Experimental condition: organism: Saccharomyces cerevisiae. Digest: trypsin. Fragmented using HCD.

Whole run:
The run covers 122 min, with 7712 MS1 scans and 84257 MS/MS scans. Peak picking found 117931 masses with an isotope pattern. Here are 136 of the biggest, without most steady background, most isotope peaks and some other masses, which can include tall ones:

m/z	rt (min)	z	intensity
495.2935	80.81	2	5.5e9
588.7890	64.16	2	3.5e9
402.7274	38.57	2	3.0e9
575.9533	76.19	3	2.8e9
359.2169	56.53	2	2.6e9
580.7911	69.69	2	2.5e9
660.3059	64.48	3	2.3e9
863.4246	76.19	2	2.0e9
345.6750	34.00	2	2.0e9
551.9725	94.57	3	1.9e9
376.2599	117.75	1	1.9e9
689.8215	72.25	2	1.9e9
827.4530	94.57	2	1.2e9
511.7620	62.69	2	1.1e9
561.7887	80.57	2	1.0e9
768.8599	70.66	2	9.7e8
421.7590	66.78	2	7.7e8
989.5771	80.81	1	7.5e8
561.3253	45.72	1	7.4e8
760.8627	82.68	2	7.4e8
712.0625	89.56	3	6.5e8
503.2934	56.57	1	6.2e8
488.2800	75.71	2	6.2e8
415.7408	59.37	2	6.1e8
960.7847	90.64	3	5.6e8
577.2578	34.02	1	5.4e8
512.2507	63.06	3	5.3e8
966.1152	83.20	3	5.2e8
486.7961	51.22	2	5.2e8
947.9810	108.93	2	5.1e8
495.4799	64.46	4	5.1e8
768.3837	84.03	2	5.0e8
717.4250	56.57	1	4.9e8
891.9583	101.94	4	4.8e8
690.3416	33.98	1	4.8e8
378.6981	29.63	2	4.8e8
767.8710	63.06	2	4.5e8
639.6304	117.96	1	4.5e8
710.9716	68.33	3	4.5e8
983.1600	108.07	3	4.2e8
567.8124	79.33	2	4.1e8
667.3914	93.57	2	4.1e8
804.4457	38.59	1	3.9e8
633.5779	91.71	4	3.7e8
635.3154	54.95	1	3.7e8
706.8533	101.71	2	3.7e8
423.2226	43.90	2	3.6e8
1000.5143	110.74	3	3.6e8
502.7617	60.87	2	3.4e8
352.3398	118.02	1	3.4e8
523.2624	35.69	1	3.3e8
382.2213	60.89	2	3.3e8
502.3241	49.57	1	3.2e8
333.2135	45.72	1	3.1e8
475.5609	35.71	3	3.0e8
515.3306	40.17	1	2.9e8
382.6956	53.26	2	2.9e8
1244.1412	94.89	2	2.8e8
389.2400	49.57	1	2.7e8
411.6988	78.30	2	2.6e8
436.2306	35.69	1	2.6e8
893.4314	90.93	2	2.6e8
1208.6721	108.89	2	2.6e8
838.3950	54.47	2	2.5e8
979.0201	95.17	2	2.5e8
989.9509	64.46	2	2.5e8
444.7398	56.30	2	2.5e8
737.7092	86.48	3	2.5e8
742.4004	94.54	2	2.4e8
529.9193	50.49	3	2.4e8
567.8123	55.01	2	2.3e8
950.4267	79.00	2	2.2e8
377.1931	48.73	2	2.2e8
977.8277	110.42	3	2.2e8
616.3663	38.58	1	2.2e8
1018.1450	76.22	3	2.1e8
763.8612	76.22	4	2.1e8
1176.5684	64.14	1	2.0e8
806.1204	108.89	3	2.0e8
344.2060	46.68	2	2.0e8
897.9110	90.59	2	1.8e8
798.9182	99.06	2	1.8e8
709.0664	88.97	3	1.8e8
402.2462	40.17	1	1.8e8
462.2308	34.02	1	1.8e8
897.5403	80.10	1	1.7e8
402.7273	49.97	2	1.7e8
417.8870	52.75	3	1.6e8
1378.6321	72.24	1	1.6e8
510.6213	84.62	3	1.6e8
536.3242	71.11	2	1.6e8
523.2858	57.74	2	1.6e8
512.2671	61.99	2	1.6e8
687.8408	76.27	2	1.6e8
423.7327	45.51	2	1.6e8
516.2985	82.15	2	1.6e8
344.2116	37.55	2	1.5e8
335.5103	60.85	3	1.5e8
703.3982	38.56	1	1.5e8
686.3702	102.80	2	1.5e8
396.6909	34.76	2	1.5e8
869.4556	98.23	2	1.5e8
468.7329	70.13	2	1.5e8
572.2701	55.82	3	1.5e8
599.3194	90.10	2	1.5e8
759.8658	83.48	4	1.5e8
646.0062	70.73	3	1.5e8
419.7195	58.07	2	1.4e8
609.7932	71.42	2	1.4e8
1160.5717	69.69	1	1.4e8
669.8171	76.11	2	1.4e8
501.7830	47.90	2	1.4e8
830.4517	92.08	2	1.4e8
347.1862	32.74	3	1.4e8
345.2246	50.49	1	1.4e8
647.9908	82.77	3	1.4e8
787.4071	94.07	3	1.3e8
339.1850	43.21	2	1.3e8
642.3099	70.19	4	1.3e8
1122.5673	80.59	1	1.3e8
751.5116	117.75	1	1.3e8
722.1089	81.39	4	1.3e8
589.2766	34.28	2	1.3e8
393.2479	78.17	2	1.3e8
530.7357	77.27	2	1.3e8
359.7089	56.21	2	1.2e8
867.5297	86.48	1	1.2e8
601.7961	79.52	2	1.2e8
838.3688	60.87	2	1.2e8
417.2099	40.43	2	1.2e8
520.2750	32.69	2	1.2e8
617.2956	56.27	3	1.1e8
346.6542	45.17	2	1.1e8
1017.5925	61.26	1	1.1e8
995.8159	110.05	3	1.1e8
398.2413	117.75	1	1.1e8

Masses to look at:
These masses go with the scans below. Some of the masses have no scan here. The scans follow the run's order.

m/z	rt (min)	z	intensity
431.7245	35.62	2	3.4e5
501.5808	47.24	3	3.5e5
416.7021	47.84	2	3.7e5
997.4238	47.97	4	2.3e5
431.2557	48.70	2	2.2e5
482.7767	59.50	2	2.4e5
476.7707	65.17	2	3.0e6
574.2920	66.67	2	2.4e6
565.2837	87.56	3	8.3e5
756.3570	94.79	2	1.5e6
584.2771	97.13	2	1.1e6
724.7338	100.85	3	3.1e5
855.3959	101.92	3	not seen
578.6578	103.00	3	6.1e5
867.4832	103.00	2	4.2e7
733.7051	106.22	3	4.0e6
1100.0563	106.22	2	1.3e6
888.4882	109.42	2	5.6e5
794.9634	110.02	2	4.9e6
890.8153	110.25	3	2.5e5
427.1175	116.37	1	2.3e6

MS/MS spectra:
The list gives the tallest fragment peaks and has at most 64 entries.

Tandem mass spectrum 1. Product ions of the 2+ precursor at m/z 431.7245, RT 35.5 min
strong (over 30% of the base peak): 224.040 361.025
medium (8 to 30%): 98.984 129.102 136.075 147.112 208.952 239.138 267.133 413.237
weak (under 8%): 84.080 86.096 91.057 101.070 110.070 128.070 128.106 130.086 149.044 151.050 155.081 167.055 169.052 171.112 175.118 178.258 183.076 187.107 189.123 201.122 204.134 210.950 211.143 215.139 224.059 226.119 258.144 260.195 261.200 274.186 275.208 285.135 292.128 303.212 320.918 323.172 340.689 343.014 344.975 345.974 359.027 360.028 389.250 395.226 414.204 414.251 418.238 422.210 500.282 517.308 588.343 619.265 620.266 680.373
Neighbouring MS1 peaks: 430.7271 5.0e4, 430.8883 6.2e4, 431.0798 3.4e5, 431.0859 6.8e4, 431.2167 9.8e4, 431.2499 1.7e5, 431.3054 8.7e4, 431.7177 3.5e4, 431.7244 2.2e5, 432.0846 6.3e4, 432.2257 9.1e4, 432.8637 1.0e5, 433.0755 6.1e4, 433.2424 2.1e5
Candidates, best first:
* [Gln->pyro-Glu]-QAYQNKK	0.99
Peak identities:
ion	m/z
y1+	147.112
y2+	275.208
y3+	389.250
y4+	517.308
y5+	680.373
y5++	340.689
b2+	183.076
y1-H2O+	129.102
y1-NH3+	130.086
y4-NH3+	500.282
a2+	155.081
K-NH3 immonium	84.080
Q immonium	101.070
Y immonium	136.075

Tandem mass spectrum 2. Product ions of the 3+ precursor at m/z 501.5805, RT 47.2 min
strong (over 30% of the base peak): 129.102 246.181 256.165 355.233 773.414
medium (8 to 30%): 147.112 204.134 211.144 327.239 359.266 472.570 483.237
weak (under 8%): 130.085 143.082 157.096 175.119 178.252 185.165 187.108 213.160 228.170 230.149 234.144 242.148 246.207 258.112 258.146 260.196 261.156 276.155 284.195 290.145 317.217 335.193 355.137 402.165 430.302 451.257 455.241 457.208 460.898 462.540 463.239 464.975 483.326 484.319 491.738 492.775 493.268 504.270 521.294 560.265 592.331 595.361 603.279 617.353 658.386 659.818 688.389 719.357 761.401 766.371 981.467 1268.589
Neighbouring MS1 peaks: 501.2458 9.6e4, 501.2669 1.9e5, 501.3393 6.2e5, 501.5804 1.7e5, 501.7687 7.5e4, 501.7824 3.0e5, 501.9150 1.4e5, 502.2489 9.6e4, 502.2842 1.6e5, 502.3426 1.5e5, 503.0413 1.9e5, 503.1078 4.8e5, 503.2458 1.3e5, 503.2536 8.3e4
Candidates, best first:
* SPISHGSAC[+71.0371]ASVTSK	0.90
Peak identities:
ion	m/z
y1+	147.112
y2+	234.144
y3+	335.193
y5+	521.294
y6+	592.331
y7+	766.371
y10+	981.467
y12++	603.279
y13++	659.818
y14+++	472.570
b6++	290.145
y1-H2O+	129.102
y1-NH3+	130.085
y5-NH3+	504.270
b8-H2O+	719.357
a2+	157.096

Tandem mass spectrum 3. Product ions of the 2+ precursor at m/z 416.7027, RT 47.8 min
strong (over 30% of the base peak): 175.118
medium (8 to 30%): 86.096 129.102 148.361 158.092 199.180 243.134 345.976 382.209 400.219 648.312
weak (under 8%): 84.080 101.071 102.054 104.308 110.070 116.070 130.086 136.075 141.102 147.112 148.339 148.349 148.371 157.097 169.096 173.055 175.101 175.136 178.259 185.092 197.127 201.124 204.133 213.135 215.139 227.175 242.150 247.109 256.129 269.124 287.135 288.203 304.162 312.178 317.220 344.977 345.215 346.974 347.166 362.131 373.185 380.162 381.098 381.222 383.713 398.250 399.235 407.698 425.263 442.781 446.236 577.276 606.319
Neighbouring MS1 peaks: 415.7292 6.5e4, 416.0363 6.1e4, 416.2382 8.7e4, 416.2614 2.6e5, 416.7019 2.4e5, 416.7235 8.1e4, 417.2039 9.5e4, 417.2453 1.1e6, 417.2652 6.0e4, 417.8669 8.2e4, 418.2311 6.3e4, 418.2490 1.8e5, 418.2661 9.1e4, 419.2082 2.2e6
Candidates, best first:
* SPAMVGDR	0.99
Peak identities:
ion	m/z
y1+	175.118
y3+	347.166
y4+	446.236
y5+	577.276
y6+	648.312
y7++	373.185
b2+	185.092
b3+	256.129
y1-NH3+	158.092
a2+	157.097
p-H2O++	407.698

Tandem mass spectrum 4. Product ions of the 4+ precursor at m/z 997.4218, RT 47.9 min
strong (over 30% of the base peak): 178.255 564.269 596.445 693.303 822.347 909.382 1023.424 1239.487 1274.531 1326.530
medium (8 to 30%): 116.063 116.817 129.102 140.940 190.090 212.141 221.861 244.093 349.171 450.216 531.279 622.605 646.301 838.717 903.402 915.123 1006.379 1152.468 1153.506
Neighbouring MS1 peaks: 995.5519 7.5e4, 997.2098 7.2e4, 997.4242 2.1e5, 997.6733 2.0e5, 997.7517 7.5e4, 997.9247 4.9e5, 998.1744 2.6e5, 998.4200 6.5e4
Candidates, best first:
* VSTKDDEQSNEDNATANNQKDENISSENSEENTSDK	0.90
Peak identities:
ion	m/z
y3+	349.171
y4+	450.216
y5+	564.269
y6+	693.303
y7+	822.347
y8+	909.382
y9+	1023.424
y10+	1152.468
y11+	1239.487
y12+	1326.530
b5+	531.279
b6+	646.301
b8+	903.402
b23++	1274.531
y1-H2O+	129.102
y9-NH3+	1006.379
internal NE	244.093

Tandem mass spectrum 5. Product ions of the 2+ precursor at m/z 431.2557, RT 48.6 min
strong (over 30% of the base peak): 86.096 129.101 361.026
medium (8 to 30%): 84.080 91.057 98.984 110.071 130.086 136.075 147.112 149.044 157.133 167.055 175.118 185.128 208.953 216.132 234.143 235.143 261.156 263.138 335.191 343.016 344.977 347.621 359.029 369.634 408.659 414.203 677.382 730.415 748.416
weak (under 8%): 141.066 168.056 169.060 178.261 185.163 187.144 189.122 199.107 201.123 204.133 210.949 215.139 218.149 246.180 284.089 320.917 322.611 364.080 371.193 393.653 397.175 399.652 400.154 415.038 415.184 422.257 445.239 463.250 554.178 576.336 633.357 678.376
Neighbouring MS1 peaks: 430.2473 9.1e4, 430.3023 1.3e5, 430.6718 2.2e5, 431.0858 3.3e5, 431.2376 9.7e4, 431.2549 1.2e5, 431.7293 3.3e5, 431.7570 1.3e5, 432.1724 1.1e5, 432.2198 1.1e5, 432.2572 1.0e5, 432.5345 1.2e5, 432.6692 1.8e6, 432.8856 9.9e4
Candidates, best first:
* IATIQTSK	0.99
Peak identities:
ion	m/z
y1+	147.112
y2+	234.143
y3+	335.191
y4+	463.250
y5+	576.336
y6+	677.382
y7+	748.416
b2+	185.128
y1-H2O+	129.101
y1-NH3+	130.086
y2-H2O+	216.132
y4-H2O+	445.239
y7-H2O+	730.415
a2+	157.133
K-NH3 immonium	84.080
L/I immonium	86.096

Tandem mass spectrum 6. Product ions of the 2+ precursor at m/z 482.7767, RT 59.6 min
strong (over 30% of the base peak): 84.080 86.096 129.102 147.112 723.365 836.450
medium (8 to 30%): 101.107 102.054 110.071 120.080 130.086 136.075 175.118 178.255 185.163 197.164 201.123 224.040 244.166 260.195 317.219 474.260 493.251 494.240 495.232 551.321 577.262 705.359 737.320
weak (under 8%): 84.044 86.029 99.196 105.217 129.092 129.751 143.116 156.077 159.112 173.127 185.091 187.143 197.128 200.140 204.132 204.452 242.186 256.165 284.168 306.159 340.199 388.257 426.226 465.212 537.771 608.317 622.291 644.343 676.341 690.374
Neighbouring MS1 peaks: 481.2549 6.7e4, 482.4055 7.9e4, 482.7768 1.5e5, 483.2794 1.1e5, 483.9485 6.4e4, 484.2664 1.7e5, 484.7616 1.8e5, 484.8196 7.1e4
Candidates, best first:
* KIGDYAGIK	0.99
Peak identities:
ion	m/z
y1+	147.112
y2+	260.195
y3+	317.219
y4+	388.257
y5+	551.321
y7+	723.365
y8+	836.450
b2+	242.186
b7+	705.359
y1-H2O+	129.102
y1-NH3+	130.086
a1+	101.107
p-NH3++	474.260
K-NH3 immonium	84.080
L/I immonium	86.096
Y immonium	136.075

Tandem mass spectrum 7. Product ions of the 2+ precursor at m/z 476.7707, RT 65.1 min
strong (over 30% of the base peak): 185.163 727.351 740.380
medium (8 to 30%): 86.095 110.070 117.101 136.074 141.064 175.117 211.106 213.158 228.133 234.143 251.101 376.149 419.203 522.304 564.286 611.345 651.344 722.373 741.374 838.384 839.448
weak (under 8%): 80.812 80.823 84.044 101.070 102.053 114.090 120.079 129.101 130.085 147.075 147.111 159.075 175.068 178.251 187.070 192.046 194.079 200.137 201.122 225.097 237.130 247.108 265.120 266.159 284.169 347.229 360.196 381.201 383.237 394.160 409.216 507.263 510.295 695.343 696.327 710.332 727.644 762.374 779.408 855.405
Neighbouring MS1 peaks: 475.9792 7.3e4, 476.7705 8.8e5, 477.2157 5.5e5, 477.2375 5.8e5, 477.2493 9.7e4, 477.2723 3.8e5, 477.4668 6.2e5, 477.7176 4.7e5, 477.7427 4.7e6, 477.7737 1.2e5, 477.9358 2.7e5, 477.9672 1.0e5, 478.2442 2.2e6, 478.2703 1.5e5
Candidates, best first:
* LVETYISK	0.99
Peak identities:
ion	m/z
y1+	147.111
y2+	234.143
y3+	347.229
y4+	510.295
y5+	611.345
y6+	740.380
y7+	839.448
b2+	213.158
y1-H2O+	129.101
y1-NH3+	130.085
y6-H2O+	722.373
a2+	185.163
internal ETY-H2O	376.149
internal ETY	394.160
E-H2O immonium	84.044
L/I immonium	86.095
E immonium	102.053
Y immonium	136.074
Another precursor seems to contribute: SSQELFSR [z=2] - y1+ 175.117, y3+ 409.216, y4+ 522.304, y5+ 651.344, y6+ 779.408

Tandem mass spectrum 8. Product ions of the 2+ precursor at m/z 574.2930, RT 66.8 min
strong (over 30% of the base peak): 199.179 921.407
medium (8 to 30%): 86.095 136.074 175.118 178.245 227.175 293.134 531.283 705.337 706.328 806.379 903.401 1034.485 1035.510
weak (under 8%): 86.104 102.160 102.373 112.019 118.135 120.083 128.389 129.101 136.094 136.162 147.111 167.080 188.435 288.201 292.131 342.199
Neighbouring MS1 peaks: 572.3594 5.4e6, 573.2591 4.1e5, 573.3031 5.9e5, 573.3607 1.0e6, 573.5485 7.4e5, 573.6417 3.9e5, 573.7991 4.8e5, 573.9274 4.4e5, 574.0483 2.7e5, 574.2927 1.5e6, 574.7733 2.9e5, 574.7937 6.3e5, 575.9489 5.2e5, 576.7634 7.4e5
Candidates, best first:
* LLDTC[+71.0371]NEIR	0.90
Peak identities:
ion	m/z
y1+	175.118
y2+	288.201
y4+	531.283
y5+	705.337
y6+	806.379
y7+	921.407
y8+	1034.485
b2+	227.175
b3+	342.199
y7-H2O+	903.401
a2+	199.179
L/I immonium	86.095

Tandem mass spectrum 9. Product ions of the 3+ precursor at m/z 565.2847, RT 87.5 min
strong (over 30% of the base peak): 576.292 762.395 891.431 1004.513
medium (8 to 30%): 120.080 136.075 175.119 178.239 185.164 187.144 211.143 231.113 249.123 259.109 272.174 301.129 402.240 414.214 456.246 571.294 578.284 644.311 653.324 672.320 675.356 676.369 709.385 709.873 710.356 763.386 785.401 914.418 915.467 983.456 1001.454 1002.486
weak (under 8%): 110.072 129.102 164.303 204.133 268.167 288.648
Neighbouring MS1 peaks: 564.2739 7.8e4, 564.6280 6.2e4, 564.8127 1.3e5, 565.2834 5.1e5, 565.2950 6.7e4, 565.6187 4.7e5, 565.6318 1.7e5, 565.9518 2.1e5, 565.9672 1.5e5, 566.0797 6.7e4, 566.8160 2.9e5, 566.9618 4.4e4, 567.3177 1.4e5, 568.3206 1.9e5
Candidates, best first:
* EFLYHLESVC[+71.0371]NIR	0.90
Peak identities:
ion	m/z
y1+	175.119
y3+	402.240
y4+	576.292
y4++	288.648
y5+	675.356
y6+	762.395
y7+	891.431
y8+	1004.513
y9++	571.294
y10-NH3++	644.311
b2-H2O+	259.109
b5-H2O+	672.320
b6-H2O+	785.401
b8-H2O+	1001.454
a2+	249.123
internal YH	301.129
internal LYH	414.214
H immonium	110.072
F immonium	120.080
Y immonium	136.075

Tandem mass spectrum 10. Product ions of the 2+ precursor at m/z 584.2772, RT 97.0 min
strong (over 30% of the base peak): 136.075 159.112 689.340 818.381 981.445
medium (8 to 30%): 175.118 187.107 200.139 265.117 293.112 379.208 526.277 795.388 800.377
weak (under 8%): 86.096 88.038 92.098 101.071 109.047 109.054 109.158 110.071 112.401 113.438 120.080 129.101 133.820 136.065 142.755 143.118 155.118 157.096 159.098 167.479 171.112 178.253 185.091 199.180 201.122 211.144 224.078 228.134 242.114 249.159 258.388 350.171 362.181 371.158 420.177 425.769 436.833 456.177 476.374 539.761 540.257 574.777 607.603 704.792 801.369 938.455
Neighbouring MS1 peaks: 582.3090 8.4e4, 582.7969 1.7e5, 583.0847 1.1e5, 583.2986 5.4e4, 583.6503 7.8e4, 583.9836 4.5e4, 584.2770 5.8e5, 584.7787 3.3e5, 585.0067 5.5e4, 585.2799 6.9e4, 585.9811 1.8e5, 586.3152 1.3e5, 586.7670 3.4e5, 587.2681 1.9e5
Candidates, best first:
* SVYEYFGFR	0.99
Peak identities:
ion	m/z
y1+	175.118
y3+	379.208
y4+	526.277
y5+	689.340
y6+	818.381
y7+	981.445
b2+	187.107
b3+	350.171
y3-NH3+	362.181
y6-H2O+	800.377
a2+	159.112
internal YE-CO	265.117
internal YE	293.112
internal YEY	456.177
F immonium	120.080
Y immonium	136.075

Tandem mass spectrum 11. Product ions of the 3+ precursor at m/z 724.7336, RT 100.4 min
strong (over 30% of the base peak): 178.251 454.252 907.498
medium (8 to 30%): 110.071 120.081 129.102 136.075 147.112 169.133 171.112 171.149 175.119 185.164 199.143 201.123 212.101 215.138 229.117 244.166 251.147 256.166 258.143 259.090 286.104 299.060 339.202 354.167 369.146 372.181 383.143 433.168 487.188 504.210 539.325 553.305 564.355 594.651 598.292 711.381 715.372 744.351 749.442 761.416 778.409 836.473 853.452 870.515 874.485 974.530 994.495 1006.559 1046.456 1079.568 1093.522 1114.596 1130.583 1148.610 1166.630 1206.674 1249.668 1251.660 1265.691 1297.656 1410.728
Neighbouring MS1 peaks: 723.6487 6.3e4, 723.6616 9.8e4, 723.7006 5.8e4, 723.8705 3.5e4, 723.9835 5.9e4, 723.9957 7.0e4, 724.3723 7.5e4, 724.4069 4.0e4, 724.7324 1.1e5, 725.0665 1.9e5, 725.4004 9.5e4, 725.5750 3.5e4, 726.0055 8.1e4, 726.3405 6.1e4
Candidates, best first:
* [Acetyl]-ENFALIHVSLVPVIHGEQK	0.85
Peak identities:
ion	m/z
y1+	147.112
y5+	598.292
y6+	711.381
y8+	907.498
y8++	454.252
y9+	1006.559
y11+	1206.674
y16++	870.515
b2+	286.104
b3+	433.168
b4+	504.210
b10+	1166.630
b11+	1265.691
y1-H2O+	129.102
y2-NH3+	258.143
b4-NH3+	487.188
b10-H2O+	1148.610
H immonium	110.071
F immonium	120.081

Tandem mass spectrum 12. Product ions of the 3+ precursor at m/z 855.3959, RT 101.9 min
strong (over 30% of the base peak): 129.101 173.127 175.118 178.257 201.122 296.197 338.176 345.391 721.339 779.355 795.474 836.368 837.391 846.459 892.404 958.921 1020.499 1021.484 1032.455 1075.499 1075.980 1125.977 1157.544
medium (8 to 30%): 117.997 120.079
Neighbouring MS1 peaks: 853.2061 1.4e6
Candidates, best first:
* LSITSFDQDVDDAHAIDQMTWR	0.90
Peak identities:
ion	m/z
y1+	175.118
y5+	721.339
y6+	836.368
y9+	1157.544
y13++	779.355
y19++	1125.977
b2+	201.122
b3-H2O+	296.197
a2+	173.127
F immonium	120.079

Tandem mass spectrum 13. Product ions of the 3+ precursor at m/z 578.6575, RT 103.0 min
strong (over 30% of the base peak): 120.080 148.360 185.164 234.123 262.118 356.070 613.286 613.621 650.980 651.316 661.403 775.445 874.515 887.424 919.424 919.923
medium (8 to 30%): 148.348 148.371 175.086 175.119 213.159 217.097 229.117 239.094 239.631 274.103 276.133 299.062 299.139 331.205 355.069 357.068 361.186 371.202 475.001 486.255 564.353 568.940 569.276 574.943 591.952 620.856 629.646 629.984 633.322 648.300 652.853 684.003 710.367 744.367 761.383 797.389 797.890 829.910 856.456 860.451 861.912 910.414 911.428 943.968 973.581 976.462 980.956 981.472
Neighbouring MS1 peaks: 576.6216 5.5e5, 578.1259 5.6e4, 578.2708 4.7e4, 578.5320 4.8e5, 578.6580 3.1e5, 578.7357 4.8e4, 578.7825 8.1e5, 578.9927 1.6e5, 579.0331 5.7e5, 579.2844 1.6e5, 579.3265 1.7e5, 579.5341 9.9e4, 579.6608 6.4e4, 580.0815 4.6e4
Candidates, best first:
* VLSGEFQVVNPYLLR	0.99
Peak identities:
ion	m/z
y1+	175.119
y4+	564.353
y5+	661.403
y5++	331.205
y6+	775.445
y7+	874.515
y8+	973.581
b2+	213.159
b5+	486.255
b6+	633.322
b7+	761.383
b8+	860.451
a2+	185.164
internal SGE	274.103
F immonium	120.080

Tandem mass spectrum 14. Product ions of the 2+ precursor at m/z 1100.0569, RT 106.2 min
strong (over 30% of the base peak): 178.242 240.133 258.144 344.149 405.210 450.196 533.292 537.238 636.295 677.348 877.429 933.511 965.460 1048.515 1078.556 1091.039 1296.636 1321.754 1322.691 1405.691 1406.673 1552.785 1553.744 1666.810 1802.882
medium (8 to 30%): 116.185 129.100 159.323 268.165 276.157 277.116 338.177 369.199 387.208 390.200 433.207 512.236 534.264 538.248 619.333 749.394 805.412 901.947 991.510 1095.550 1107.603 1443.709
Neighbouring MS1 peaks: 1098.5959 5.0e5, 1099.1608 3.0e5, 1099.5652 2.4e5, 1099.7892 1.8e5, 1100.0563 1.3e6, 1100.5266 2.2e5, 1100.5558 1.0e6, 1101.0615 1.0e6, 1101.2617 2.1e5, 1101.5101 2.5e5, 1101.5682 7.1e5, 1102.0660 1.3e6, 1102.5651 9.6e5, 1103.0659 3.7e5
Candidates, best first:
* EKFELFGGNVISELVSC[+71.0371]EK	0.90
Peak identities:
ion	m/z
y2+	276.157
y3+	450.196
y4+	537.238
y5+	636.295
y6+	749.394
y8+	965.460
y9+	1078.556
y13+	1405.691
y14+	1552.785
b2+	258.144
b3+	405.210
b4+	534.264
b2-H2O+	240.133
b3-H2O+	387.208
p-H2O++	1091.039

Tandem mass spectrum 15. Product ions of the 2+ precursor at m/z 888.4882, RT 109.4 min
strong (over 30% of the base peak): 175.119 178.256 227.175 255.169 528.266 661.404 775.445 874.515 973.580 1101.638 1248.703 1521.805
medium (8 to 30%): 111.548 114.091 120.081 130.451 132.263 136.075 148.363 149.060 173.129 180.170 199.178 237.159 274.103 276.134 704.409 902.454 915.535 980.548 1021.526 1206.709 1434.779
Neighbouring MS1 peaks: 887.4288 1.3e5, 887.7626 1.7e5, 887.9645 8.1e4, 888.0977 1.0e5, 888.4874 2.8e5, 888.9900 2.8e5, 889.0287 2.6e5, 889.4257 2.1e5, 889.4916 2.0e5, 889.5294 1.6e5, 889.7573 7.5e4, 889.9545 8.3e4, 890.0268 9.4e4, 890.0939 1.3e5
Compared with scan 13, this peptide measures about 42.01 Da heavier. The peaks in common include that scan's y1+, y5+, y6+, y7+ and y8+. Moved by the same mass: scan 13's b2+ to 255.169, b5+ to 528.266, b8+ to 902.454.
Candidates, best first:
* [Acetyl]-VLSGEFQVVNPYLLR	0.75
Peak identities:
ion	m/z
y1+	175.119
y5+	661.404
y6+	775.445
y7+	874.515
y8+	973.580
y9+	1101.638
y10+	1248.703
y12+	1434.779
y13+	1521.805
b2+	255.169
b5+	528.266
b8+	902.454
b2-H2O+	237.159
a1+	114.091
a2+	227.175
internal SGE	274.103
internal FQ	276.134
F immonium	120.081
Y immonium	136.075

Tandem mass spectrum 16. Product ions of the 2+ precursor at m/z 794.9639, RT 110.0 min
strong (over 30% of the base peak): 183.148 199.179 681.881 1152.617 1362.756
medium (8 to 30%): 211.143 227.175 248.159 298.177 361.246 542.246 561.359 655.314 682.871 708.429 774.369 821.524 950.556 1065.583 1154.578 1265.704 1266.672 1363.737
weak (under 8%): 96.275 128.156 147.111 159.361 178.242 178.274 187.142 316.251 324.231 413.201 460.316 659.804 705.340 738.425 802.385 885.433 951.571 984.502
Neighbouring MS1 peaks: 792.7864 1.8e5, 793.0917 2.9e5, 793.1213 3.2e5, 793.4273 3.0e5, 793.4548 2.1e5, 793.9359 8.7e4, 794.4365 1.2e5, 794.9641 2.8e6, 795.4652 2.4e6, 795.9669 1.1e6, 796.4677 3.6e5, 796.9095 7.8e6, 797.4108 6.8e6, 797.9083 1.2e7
Candidates, best first:
* ILPISDELFTVLTK	0.99
Peak identities:
ion	m/z
y1+	147.111
y2+	248.159
y3+	361.246
y4+	460.316
y5+	561.359
y6+	708.429
y7+	821.524
y8+	950.556
y9+	1065.583
y10+	1152.617
y11+	1265.704
y12+	1362.756
y12++	681.881
y13++	738.425
b2+	227.175
b3+	324.231
a2+	199.179
internal LP-CO	183.148
internal LP	211.143
internal PIS	298.177
internal PISD	413.201
internal PISDE	542.246

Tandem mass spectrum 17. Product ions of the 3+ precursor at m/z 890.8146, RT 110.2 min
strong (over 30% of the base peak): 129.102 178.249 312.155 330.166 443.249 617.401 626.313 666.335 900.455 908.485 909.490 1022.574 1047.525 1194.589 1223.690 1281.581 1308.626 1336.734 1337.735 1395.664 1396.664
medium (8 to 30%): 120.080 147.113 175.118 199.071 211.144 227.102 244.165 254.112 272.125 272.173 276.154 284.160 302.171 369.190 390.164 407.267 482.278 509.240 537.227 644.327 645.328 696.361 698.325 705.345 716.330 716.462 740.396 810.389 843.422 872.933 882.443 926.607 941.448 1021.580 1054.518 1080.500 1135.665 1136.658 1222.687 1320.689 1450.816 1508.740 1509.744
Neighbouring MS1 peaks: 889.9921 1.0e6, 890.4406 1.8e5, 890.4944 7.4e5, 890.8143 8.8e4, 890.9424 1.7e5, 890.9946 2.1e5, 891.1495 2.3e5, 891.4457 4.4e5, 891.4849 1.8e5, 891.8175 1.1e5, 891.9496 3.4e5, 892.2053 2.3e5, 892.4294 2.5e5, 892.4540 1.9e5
Candidates, best first:
* IWSIINQPNFNSENSPLVPIFLK	0.90
Peak identities:
ion	m/z
y1+	147.113
y3+	407.267
y5+	617.401
y6+	716.462
y8+	926.607
y16++	908.485
y1-H2O+	129.102
b3-H2O+	369.190
b4-H2O+	482.278
a2+	272.173
F immonium	120.080

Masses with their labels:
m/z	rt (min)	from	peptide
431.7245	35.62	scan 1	[Gln->pyro-Glu]-QAYQNKK
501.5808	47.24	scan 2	SPISHGSAC[+71.0371]ASVTSK
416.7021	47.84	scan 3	SPAMVGDR
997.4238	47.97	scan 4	VSTKDDEQSNEDNATANNQKDENISSENSEENTSDK
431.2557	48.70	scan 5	IATIQTSK
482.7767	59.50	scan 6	KIGDYAGIK
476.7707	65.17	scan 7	LVETYISK
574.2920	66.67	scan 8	LLDTC[+71.0371]NEIR
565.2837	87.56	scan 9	EFLYHLESVC[+71.0371]NIR
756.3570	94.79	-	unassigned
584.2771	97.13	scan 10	SVYEYFGFR
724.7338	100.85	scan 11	[Acetyl]-ENFALIHVSLVPVIHGEQK
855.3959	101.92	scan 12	LSITSFDQDVDDAHAIDQMTWR
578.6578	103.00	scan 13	VLSGEFQVVNPYLLR
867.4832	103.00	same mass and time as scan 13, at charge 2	VLSGEFQVVNPYLLR
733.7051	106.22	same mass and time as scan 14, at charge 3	EKFELFGGNVISELVSC[+71.0371]EK
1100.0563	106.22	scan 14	EKFELFGGNVISELVSC[+71.0371]EK
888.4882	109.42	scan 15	[Acetyl]-VLSGEFQVVNPYLLR (uncertain)
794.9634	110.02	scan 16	ILPISDELFTVLTK
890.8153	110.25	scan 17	IWSIINQPNFNSENSPLVPIFLK
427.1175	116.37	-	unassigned